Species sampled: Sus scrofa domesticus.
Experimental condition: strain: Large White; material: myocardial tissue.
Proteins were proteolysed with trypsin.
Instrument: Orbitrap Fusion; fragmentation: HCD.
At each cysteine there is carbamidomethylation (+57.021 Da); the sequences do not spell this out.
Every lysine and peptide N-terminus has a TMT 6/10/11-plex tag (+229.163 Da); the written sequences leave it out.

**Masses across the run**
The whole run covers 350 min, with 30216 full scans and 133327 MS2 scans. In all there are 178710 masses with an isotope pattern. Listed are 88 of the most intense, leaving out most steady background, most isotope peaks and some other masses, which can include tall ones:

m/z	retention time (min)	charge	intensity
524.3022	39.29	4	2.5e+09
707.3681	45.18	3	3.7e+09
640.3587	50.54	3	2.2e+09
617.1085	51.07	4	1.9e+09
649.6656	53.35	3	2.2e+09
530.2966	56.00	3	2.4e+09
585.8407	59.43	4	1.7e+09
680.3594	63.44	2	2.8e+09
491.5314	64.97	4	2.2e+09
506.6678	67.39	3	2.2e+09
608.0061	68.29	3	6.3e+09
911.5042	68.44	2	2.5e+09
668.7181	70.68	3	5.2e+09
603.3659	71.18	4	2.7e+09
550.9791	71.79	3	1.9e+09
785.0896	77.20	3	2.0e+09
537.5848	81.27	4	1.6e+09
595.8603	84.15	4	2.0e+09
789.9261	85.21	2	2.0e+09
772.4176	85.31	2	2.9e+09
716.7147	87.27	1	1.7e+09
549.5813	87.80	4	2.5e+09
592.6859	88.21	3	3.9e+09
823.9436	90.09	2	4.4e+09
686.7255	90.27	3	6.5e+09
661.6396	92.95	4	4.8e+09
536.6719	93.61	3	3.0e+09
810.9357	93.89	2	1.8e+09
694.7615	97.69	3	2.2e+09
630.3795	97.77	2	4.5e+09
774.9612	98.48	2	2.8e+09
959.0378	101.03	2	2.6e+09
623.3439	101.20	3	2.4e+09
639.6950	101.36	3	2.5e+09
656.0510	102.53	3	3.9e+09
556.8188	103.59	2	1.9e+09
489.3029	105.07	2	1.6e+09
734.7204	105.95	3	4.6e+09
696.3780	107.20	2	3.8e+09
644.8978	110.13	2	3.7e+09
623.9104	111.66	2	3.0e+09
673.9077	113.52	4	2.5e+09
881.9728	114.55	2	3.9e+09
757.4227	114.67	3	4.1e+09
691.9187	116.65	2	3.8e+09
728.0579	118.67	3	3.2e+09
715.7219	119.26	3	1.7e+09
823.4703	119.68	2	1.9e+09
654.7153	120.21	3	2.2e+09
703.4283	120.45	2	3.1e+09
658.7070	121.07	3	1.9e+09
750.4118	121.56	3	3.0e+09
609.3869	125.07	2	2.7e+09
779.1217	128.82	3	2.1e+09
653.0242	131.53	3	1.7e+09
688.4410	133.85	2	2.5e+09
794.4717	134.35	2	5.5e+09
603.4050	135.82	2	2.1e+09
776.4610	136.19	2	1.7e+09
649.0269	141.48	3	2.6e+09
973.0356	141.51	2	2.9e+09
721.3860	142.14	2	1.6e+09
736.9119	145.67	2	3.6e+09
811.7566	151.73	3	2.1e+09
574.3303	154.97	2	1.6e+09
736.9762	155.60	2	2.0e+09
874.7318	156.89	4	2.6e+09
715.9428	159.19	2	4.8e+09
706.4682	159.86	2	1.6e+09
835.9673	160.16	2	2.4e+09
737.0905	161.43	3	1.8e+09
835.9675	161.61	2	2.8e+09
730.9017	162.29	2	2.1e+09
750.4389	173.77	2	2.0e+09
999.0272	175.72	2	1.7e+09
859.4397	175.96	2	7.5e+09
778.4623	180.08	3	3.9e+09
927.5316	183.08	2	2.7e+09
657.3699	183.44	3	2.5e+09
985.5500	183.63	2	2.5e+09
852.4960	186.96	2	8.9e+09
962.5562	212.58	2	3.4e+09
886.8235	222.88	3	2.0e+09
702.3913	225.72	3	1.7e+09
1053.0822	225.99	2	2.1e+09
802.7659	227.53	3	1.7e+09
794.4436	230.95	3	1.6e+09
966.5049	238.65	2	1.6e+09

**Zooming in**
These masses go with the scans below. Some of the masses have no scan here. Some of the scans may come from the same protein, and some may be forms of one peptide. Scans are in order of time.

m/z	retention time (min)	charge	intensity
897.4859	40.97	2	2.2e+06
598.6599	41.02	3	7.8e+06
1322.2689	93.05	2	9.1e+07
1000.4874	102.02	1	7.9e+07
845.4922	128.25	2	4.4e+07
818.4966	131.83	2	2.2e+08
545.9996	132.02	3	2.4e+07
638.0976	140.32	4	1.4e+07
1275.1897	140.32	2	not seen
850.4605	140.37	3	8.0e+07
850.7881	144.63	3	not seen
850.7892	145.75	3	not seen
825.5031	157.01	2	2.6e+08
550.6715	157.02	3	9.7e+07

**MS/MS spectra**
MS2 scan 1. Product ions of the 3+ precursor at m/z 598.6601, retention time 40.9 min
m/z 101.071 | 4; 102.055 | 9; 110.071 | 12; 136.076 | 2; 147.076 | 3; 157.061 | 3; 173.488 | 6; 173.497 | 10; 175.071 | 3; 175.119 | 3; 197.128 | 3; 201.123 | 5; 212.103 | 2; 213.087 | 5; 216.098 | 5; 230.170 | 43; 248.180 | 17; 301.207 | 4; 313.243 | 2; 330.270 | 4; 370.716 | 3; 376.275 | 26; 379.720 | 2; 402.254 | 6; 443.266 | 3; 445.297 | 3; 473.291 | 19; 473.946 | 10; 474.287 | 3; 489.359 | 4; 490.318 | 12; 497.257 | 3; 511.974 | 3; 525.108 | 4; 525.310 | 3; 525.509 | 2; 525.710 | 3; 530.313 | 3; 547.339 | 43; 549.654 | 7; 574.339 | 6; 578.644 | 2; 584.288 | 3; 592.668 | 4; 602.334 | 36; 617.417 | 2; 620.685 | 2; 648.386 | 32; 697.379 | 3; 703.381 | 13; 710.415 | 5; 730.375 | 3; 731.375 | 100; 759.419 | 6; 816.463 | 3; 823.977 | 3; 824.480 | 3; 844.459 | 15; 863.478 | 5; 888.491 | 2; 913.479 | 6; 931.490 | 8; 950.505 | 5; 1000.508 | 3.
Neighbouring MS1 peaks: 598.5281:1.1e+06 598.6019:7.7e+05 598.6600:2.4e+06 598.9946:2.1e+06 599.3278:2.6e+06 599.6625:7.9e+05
Annotated peaks:
m/z 101.07: Q immonium
m/z 102.06: E immonium
m/z 147.08: SS-CO internal
m/z 157.06: SS-H2O internal
m/z 175.07: SS internal
m/z 201.12: IS internal
m/z 216.10: SQ internal
m/z 230.17: whole tag
m/z 301.21: b1
m/z 376.28: y1
m/z 379.72: y5-H2O 2+
m/z 402.25: b2
m/z 445.30: a3
m/z 473.29: b3
m/z 490.32: y2
m/z 530.31: y3-NH3
m/z 547.34: y3
m/z 574.34: a4
m/z 602.33: b4
m/z 648.39: y4
m/z 703.38: a5
m/z 731.38: b5
m/z 759.42: y5-NH3
m/z 816.46: a6
m/z 844.46: b6
m/z 863.48: y6
m/z 913.48: b7-H2O
m/z 931.49: b7
m/z 950.51: y7
m/z 1000.51: b8-H2O
Leading candidate: ATAEEISSQTGNK
Confidence in the match: confident
Alternative assignments: none
From: 2,4-dienoyl-CoA reductase [(3E)-enoyl-CoA-producing], mitochondrial (DECR1, A0A4X1UDE2)

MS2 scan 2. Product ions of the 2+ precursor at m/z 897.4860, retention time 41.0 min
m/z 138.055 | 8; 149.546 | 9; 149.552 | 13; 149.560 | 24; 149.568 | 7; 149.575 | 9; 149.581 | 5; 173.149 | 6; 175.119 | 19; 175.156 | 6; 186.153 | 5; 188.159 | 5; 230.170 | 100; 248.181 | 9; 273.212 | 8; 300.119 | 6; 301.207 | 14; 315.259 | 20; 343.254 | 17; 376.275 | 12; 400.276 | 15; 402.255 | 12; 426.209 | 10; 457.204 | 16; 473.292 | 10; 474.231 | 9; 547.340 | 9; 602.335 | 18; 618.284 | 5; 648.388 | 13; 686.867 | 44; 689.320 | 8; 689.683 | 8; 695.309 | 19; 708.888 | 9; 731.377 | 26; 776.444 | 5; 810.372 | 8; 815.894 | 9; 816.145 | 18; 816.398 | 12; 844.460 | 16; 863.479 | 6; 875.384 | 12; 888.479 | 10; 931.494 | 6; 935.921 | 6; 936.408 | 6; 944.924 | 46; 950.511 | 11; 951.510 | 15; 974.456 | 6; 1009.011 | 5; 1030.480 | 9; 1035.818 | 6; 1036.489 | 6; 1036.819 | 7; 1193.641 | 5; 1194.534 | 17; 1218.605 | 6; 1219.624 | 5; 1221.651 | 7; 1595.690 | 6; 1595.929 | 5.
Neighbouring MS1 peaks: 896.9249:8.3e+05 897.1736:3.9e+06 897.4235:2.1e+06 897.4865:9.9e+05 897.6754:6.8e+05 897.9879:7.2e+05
Same neutral mass as scan 1, in a different charge state and at about the same time. Recurring here: scan 1's b5, b6, b7, y1, y3, y4, y6 and y7.
Annotated peaks:
m/z 230.17: whole tag
m/z 273.21: a1
m/z 301.21: b1
m/z 376.28: y1
m/z 402.26: b2
m/z 473.29: b3
m/z 547.34: y3
m/z 602.34: b4
m/z 648.39: y4
m/z 731.38: b5
m/z 776.44: y5
m/z 844.46: b6
m/z 863.48: y6
m/z 888.48: p-H2O 2+
m/z 931.49: b7
m/z 950.51: y7
Leading candidate: ATAEEISSQTGNK
Confidence in the match: confident
Alternative assignments: none
From: 2,4-dienoyl-CoA reductase [(3E)-enoyl-CoA-producing], mitochondrial (DECR1, A0A4X1UDE2)

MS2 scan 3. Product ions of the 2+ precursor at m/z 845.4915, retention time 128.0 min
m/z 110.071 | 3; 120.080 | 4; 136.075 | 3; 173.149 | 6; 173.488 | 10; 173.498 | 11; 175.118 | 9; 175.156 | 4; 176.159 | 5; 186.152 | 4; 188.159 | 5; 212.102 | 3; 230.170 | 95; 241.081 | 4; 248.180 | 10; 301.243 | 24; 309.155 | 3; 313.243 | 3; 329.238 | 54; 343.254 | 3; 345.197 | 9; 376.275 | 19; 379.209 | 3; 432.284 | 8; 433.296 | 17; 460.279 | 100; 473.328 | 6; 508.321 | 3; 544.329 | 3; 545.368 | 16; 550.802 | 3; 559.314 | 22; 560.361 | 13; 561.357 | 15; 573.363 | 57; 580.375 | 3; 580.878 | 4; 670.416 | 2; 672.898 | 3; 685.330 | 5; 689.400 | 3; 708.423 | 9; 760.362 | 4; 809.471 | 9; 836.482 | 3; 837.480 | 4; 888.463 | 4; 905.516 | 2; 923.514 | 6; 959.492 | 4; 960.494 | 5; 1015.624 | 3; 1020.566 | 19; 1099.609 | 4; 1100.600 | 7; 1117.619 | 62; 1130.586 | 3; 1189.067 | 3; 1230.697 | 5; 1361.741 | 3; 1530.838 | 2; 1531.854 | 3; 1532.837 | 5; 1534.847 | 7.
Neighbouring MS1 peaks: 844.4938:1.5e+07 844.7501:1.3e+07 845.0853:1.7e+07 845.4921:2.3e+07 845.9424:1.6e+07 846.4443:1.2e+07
Annotated peaks:
m/z 120.08: F immonium
m/z 212.10: PN internal
m/z 230.17: whole tag
m/z 301.24: a1
m/z 309.16: PPN internal
m/z 329.24: b1
m/z 376.28: y1
m/z 432.28: a2
m/z 433.30: y2
m/z 460.28: b2
m/z 544.33: y3-NH3
m/z 545.37: a3
m/z 550.80: y8-NH3 2+
m/z 559.31: y8 2+
m/z 561.36: y3
m/z 573.36: b3
m/z 670.42: b4
m/z 685.33: PPNTFQ internal
m/z 708.42: y4
m/z 809.47: y5
m/z 836.48: p-H2O 2+
m/z 923.51: y6
m/z 1020.57: y7
m/z 1099.61: y8-H2O
m/z 1100.60: y8-NH3
m/z 1117.62: y8
m/z 1230.70: y9
m/z 1361.74: y10
Leading candidate: VMLPPNTFQGK
Confidence in the match: confident
Alternative assignments: none
From: 2,4-dienoyl-CoA reductase [(3E)-enoyl-CoA-producing], mitochondrial (DECR1, A0A4X1UDE2)

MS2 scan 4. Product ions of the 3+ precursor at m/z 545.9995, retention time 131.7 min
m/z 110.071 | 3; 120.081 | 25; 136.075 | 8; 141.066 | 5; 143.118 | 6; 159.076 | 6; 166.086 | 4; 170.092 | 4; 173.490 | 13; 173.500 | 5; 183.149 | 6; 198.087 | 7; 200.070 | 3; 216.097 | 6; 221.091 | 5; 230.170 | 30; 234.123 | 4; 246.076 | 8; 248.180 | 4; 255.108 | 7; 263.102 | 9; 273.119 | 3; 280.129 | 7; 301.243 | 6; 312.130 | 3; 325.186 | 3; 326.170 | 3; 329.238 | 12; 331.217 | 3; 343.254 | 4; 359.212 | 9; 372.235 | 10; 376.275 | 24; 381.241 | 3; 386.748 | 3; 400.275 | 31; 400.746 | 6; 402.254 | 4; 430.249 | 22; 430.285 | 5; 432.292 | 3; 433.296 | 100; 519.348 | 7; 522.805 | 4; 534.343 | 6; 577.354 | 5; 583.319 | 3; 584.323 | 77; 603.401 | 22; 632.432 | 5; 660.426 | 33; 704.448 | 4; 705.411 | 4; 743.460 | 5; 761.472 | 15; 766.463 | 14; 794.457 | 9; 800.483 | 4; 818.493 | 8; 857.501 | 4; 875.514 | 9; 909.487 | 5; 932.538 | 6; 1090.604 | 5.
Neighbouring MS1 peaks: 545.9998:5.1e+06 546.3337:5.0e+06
Annotated peaks:
m/z 120.08: F immonium
m/z 141.07: TG-H2O internal
m/z 159.08: TG internal
m/z 198.09: TGG-H2O internal
m/z 216.10: TGG internal
m/z 230.17: whole tag
m/z 273.12: TGGG internal
m/z 301.24: a1
m/z 329.24: b1
m/z 372.24: y6-H2O 2+
m/z 376.28: y1
m/z 381.24: y6 2+
m/z 400.28: b2
m/z 400.75: y7-H2O 2+
m/z 433.30: y2
m/z 519.35: a3
m/z 603.40: y4
m/z 632.43: a4
m/z 660.43: b4
m/z 704.45: y5
m/z 743.46: b5-H2O
m/z 761.47: b5
m/z 800.48: b6-H2O
m/z 818.49: b6
m/z 857.50: b7-H2O
m/z 875.51: b7
m/z 932.54: b8
m/z 1090.60: b10
Leading candidate: VAFITGGGTGIGK
Confidence in the match: confident
Alternative assignments: none
From: a variant or close relative of 2,4-dienoyl-CoA reductase [(3E)-enoyl-CoA-producing], mitochondrial (DECR1, A0A4X1UDE2)

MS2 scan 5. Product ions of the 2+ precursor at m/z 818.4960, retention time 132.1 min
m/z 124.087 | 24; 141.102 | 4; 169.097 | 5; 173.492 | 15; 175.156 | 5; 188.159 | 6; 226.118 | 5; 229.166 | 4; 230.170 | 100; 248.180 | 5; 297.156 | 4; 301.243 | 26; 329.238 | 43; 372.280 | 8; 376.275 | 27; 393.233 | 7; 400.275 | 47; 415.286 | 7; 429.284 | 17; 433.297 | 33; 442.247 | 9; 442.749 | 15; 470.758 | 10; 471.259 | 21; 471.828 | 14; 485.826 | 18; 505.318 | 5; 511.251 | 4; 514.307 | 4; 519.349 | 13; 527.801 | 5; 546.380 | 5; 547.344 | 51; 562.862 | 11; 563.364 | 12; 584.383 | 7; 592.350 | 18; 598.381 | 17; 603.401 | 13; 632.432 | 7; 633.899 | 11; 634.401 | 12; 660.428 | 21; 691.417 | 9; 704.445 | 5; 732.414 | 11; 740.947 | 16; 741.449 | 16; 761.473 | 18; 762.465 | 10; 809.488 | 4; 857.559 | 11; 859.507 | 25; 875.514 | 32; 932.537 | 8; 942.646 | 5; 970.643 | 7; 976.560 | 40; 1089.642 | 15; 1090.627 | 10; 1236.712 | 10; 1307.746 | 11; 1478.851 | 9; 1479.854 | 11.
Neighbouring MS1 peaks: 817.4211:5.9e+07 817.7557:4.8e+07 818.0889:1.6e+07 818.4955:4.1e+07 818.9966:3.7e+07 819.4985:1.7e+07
The same neutral mass as scan 4, at another charge and at about the same time. Shared peaks include scan 4's b4, b5, b7, b8, y1, y2, y4 and y5.
Annotated peaks:
m/z 230.17: whole tag
m/z 301.24: a1
m/z 329.24: b1
m/z 372.28: a2
m/z 376.28: y1
m/z 400.28: b2
m/z 415.29: y2-H2O
m/z 433.30: y2
m/z 519.35: a3
m/z 546.38: y3
m/z 547.34: b3
m/z 603.40: y4
m/z 632.43: a4
m/z 660.43: b4
m/z 704.45: y5
m/z 761.47: b5
m/z 809.49: p-H2O 2+
m/z 875.51: b7
m/z 932.54: b8
m/z 976.56: y9
m/z 1089.64: y10
m/z 1236.71: y11
m/z 1307.75: y12
Leading candidate: VAFITGGGTGIGK
Confidence in the match: confident
Alternative assignments: none
From: a variant or close relative of 2,4-dienoyl-CoA reductase [(3E)-enoyl-CoA-producing], mitochondrial (DECR1, A0A4X1UDE2)

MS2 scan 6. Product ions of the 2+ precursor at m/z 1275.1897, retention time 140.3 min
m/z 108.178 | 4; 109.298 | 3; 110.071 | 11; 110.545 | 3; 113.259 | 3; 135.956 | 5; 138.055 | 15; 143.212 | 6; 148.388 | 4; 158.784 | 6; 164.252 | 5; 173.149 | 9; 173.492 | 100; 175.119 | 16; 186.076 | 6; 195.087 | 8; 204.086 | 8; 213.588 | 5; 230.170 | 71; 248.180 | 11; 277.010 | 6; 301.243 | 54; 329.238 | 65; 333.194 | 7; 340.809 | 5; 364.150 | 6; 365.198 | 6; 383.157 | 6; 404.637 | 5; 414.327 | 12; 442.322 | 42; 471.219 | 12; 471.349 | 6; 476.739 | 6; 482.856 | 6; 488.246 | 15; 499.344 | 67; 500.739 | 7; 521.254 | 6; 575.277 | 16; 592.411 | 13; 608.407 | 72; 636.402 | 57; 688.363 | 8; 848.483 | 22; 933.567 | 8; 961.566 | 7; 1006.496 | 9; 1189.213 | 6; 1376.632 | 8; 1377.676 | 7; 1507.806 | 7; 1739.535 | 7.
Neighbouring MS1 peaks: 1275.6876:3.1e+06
Annotated peaks:
m/z 110.07: H immonium
m/z 175.12: y1
m/z 195.09: GH internal
m/z 230.17: whole tag
m/z 301.24: a1
m/z 329.24: b1
m/z 414.33: a2
m/z 442.32: b2
m/z 471.22: y4-NH3
m/z 471.35: a3
m/z 488.25: y4
m/z 499.34: b3
m/z 575.28: y5
m/z 608.41: a4
m/z 636.40: b4
m/z 688.36: y6
m/z 848.48: b6
m/z 933.57: a7
m/z 961.57: b7
m/z 1006.50: y9
Leading candidate: VIGHPDIVINNAAGNFISPSER
Confidence in the match: confident
Alternative assignments: none
From: a variant or close relative of 2,4-dienoyl-CoA reductase [(3E)-enoyl-CoA-producing], mitochondrial (DECR1, A0A4X1UDE2)

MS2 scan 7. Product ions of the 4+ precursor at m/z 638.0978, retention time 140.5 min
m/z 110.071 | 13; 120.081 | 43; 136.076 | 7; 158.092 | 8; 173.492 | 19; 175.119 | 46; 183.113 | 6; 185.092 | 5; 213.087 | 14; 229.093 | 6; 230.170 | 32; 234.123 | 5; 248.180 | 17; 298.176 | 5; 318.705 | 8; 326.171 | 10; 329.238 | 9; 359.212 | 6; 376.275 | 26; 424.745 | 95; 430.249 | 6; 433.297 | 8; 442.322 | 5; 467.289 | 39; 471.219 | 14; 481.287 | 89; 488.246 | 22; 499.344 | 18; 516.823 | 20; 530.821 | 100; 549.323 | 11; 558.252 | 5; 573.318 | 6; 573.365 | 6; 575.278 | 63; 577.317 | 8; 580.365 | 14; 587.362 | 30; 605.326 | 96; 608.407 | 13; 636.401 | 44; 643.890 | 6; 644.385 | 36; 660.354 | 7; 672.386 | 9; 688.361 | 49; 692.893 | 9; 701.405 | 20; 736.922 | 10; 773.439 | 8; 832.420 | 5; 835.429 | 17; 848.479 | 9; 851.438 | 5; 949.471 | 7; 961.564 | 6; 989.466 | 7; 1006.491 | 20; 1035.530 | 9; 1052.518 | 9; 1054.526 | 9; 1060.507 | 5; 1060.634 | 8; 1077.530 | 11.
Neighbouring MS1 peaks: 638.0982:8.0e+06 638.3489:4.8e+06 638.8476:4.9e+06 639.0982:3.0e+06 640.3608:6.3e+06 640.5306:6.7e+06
The same neutral mass as scan 6, in a different charge state and at about the same time. Shared peaks include scan 6's b4, b6, b7, y1, y4, y5, y6 and y9.
Annotated peaks:
m/z 110.07: H immonium
m/z 120.08: F immonium
m/z 158.09: y1-NH3
m/z 175.12: y1
m/z 185.09: SP internal
m/z 213.09: PD internal
m/z 229.09: NN internal
m/z 230.17: whole tag
m/z 298.18: ISP internal
m/z 318.71: b4 2+
m/z 326.17: PDI internal
m/z 329.24: b1
m/z 424.75: b6 2+
m/z 442.32: b2
m/z 471.22: y4-NH3
m/z 481.29: b7 2+
m/z 488.25: y4
m/z 499.34: b3
m/z 530.82: b8 2+
m/z 558.25: y5-NH3
m/z 575.28: y5
m/z 587.36: b9 2+
m/z 608.41: a4
m/z 636.40: b4
m/z 644.39: b10 2+
m/z 688.36: y6
m/z 692.89: b11-NH3 2+
m/z 701.41: b11 2+
m/z 736.92: b12 2+
m/z 835.43: y7
m/z 848.48: b6
m/z 949.47: y8
m/z 961.56: b7
m/z 989.47: y9-NH3
m/z 1006.49: y9
m/z 1054.53: y20 2+
m/z 1060.51: y10-NH3
m/z 1060.63: b8
m/z 1077.53: y10
Leading candidate: VIGHPDIVINNAAGNFISPSER
Confidence in the match: confident
Alternative assignments: none
From: a variant or close relative of 2,4-dienoyl-CoA reductase [(3E)-enoyl-CoA-producing], mitochondrial (DECR1, A0A4X1UDE2)

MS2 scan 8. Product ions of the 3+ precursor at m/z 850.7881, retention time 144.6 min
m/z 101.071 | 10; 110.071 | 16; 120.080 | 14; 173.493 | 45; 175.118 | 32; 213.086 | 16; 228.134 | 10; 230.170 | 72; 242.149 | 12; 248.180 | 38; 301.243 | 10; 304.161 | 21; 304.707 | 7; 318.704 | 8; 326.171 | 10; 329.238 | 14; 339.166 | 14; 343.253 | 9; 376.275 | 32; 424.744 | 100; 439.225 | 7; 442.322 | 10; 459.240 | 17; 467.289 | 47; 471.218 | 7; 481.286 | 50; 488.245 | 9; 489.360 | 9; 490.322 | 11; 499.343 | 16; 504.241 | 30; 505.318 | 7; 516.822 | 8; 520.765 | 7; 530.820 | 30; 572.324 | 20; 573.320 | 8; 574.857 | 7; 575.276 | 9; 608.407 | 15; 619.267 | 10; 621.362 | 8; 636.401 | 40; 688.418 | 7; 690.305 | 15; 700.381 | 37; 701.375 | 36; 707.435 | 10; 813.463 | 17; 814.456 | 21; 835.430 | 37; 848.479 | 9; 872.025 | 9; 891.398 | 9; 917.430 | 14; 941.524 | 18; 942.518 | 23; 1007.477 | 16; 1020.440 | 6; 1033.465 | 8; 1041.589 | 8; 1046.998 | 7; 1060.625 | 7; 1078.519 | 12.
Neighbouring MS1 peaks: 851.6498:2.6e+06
Against scan 6, the neutral mass is about 0.98 Da heavier. Shared peaks include scan 6's b1, b2, b3, b4, b6, y1, y4 and y5. Moved by the same mass: scan 6's y9 to 1007.48.
Annotated peaks:
m/z 110.07: H immonium
m/z 120.08: F immonium
m/z 175.12: y1
m/z 213.09: PD internal
m/z 228.13: IN internal
m/z 230.17: whole tag
m/z 301.24: a1
m/z 304.16: y2
m/z 318.70: b4 2+
m/z 326.17: PDI internal
m/z 329.24: b1
m/z 424.74: b6 2+
m/z 442.32: b2
m/z 471.22: y4-NH3
m/z 481.29: b7 2+
m/z 488.25: y4
m/z 499.34: b3
m/z 504.24: y9 2+
m/z 530.82: b8 2+
m/z 575.28: y5
m/z 608.41: a4
m/z 636.40: b4
m/z 835.43: y7
m/z 848.48: b6
m/z 1007.48: y9
m/z 1060.63: b8
m/z 1078.52: y10
Leading candidate: VIGHPDIVINNAAGN(deam)FISPSER
Confidence in the match: confident
Alternative assignments: none
From: a variant or close relative of 2,4-dienoyl-CoA reductase [(3E)-enoyl-CoA-producing], mitochondrial (DECR1, A0A4X1UDE2)

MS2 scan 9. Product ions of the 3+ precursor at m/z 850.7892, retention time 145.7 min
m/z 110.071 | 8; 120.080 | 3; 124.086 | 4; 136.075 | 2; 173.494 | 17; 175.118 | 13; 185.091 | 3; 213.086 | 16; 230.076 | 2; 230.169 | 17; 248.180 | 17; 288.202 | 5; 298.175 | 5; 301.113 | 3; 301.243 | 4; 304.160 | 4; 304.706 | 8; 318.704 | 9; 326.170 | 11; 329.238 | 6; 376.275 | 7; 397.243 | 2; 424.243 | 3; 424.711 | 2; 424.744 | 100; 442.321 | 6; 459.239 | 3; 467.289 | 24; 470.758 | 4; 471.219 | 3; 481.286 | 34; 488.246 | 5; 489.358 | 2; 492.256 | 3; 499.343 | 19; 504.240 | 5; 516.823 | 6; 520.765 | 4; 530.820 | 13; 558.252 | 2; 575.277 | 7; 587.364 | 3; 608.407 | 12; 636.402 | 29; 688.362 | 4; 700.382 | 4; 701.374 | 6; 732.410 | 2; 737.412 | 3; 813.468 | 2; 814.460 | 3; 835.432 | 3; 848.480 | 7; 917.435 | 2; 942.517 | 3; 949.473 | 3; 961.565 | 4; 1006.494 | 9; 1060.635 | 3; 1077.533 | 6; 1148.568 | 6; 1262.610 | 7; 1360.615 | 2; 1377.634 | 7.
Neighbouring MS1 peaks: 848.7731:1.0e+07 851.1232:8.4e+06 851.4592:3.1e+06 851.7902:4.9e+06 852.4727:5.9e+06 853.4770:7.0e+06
The same precursor as scan 8. A modification may sit on another residue here, which would move the fragments between the two sites. The peaks in common include that scan's b7 2+, b8, b8 2+, y1, y2, y4, y5 and y7.
Annotated peaks:
m/z 110.07: H immonium
m/z 120.08: F immonium
m/z 175.12: y1
m/z 185.09: SP internal
m/z 213.09: PD internal
m/z 230.08: N(deam)N internal
m/z 230.17: whole tag
m/z 298.18: ISP internal
m/z 301.11: N(deam)NA internal
m/z 301.24: a1
m/z 304.16: y2
m/z 318.70: b4 2+
m/z 326.17: PDI internal
m/z 329.24: b1
m/z 424.74: b6 2+
m/z 442.32: b2
m/z 471.22: y4-NH3
m/z 481.29: b7 2+
m/z 488.25: y4
m/z 499.34: b3
m/z 530.82: b8 2+
m/z 558.25: y5-NH3
m/z 575.28: y5
m/z 587.36: b9 2+
m/z 608.41: a4
m/z 636.40: b4
m/z 688.36: y6
m/z 737.41: b12 2+
m/z 835.43: y7
m/z 848.48: b6
m/z 949.47: y8
m/z 961.57: b7
m/z 1006.49: y9
m/z 1060.64: b8
m/z 1077.53: y10
m/z 1148.57: y11
m/z 1262.61: y12
m/z 1360.62: y13-NH3
m/z 1377.63: y13
Leading candidate: VIGHPDIVIN(deam)NAAGNFISPSER
Confidence in the match: probable
Alternative assignments: none
From: a variant or close relative of 2,4-dienoyl-CoA reductase [(3E)-enoyl-CoA-producing], mitochondrial (DECR1, A0A4X1UDE2)

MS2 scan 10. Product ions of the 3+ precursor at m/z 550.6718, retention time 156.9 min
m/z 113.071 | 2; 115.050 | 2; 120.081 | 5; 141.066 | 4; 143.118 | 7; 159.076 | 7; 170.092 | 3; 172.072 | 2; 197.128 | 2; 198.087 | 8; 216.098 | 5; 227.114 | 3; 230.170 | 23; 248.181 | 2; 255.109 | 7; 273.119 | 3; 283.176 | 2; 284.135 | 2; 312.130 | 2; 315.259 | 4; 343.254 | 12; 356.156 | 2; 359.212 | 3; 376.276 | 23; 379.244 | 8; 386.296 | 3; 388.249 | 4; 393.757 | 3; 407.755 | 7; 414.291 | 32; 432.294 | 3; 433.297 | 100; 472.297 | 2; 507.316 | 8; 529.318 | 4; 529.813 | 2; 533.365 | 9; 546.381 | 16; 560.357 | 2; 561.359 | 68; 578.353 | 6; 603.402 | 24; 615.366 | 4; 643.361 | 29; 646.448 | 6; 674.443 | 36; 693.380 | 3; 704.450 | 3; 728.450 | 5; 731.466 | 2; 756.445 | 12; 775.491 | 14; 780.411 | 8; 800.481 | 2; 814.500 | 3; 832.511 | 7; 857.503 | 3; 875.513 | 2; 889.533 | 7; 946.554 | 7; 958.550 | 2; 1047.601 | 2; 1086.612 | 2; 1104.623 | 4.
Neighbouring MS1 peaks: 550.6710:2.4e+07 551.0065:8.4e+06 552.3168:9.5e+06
Annotated peaks:
m/z 115.05: GG internal
m/z 120.08: F immonium
m/z 141.07: TG-H2O internal
m/z 159.08: TG internal
m/z 172.07: GGG internal
m/z 198.09: TGG-H2O internal
m/z 216.10: TGG internal
m/z 230.17: whole tag
m/z 273.12: TGGG internal
m/z 315.26: a1
m/z 343.25: b1
m/z 376.28: y1
m/z 386.30: a2
m/z 414.29: b2
m/z 433.30: y2
m/z 533.37: a3
m/z 546.38: y3
m/z 561.36: b3
m/z 603.40: y4
m/z 646.45: a4
m/z 674.44: b4
m/z 704.45: y5
m/z 775.49: b5
m/z 800.48: y7-H2O
m/z 814.50: b6-H2O
m/z 832.51: b6
m/z 857.50: y8-H2O
m/z 875.51: y8
m/z 889.53: b7
m/z 946.55: b8
m/z 958.55: y9-H2O
m/z 1047.60: b9
m/z 1086.61: b10-H2O
m/z 1104.62: b10
Leading candidate: LAFITGGGTGIGK
Confidence in the match: confident
Alternative assignments: none
From: 2,4-dienoyl-CoA reductase [(3E)-enoyl-CoA-producing], mitochondrial (DECR1, A0A4X1UDE2)
Likely also present: EIGNIISDAMK, 3+, precursor 550.32. Ions: b2 472.30, y2 507.32, b3 529.32, y3 578.35, b4 643.36, y4 693.38, b5 756.45, y5 780.41

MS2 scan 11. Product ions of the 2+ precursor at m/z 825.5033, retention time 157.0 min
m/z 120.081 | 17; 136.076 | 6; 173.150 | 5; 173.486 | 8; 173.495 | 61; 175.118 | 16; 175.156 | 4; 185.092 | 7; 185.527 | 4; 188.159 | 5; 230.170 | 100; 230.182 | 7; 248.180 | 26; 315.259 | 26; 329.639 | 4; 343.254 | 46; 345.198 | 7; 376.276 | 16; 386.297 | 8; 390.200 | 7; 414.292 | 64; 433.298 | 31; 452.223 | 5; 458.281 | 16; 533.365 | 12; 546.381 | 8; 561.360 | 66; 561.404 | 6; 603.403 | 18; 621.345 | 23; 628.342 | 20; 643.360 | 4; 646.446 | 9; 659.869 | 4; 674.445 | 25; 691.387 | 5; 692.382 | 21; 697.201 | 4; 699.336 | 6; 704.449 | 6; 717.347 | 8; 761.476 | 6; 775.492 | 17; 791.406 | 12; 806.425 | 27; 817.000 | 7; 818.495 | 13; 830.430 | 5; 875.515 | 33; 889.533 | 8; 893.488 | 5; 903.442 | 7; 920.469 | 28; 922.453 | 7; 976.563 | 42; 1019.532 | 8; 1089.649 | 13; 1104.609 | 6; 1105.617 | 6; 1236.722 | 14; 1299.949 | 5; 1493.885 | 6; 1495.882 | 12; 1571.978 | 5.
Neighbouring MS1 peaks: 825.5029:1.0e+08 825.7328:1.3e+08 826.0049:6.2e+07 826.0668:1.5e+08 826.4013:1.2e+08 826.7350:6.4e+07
The same neutral mass as scan 10, at another charge and at about the same time. Shared peaks include scan 10's b5, b7, y1, y2, y3, y4, y5 and y8.
Annotated peaks:
m/z 120.08: F immonium
m/z 230.17: whole tag
m/z 315.26: a1
m/z 343.25: b1
m/z 376.28: y1
m/z 386.30: a2
m/z 414.29: b2
m/z 433.30: y2
m/z 533.37: a3
m/z 546.38: y3
m/z 561.36: b3
m/z 603.40: y4
m/z 646.45: a4
m/z 674.45: b4
m/z 704.45: y5
m/z 761.48: y6
m/z 775.49: b5
m/z 818.50: y7
m/z 875.52: y8
m/z 889.53: b7
m/z 976.56: y9
m/z 1089.65: y10
m/z 1236.72: y11
Leading candidate: LAFITGGGTGIGK
Confidence in the match: confident
Alternative assignments: none
From: 2,4-dienoyl-CoA reductase [(3E)-enoyl-CoA-producing], mitochondrial (DECR1, A0A4X1UDE2)

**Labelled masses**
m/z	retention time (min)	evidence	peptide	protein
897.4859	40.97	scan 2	ATAEEISSQTGNK	DECR1
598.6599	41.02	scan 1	ATAEEISSQTGNK	DECR1
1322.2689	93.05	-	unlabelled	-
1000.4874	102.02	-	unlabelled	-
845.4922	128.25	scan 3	VMLPPNTFQGK	DECR1
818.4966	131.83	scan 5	VAFITGGGTGIGK	a variant or close relative of DECR1
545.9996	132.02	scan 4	VAFITGGGTGIGK	a variant or close relative of DECR1
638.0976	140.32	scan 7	VIGHPDIVINNAAGNFISPSER	a variant or close relative of DECR1
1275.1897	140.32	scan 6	VIGHPDIVINNAAGNFISPSER	a variant or close relative of DECR1
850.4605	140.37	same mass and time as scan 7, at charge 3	VIGHPDIVINNAAGNFISPSER	a variant or close relative of DECR1
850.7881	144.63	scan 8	VIGHPDIVINNAAGN(deam)FISPSER	a variant or close relative of DECR1
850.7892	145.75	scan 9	VIGHPDIVIN(deam)NAAGNFISPSER	a variant or close relative of DECR1
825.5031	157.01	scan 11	LAFITGGGTGIGK	DECR1
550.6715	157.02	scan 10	LAFITGGGTGIGK	DECR1

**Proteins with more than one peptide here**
- Scans 1, 2, 3, 4, 5, 6, 7, 8, 9, 10 and 11: 5 peptides of 2,4-dienoyl-CoA reductase [(3E)-enoyl-CoA-producing], mitochondrial (DECR1, A0A4X1UDE2) or of its close relatives.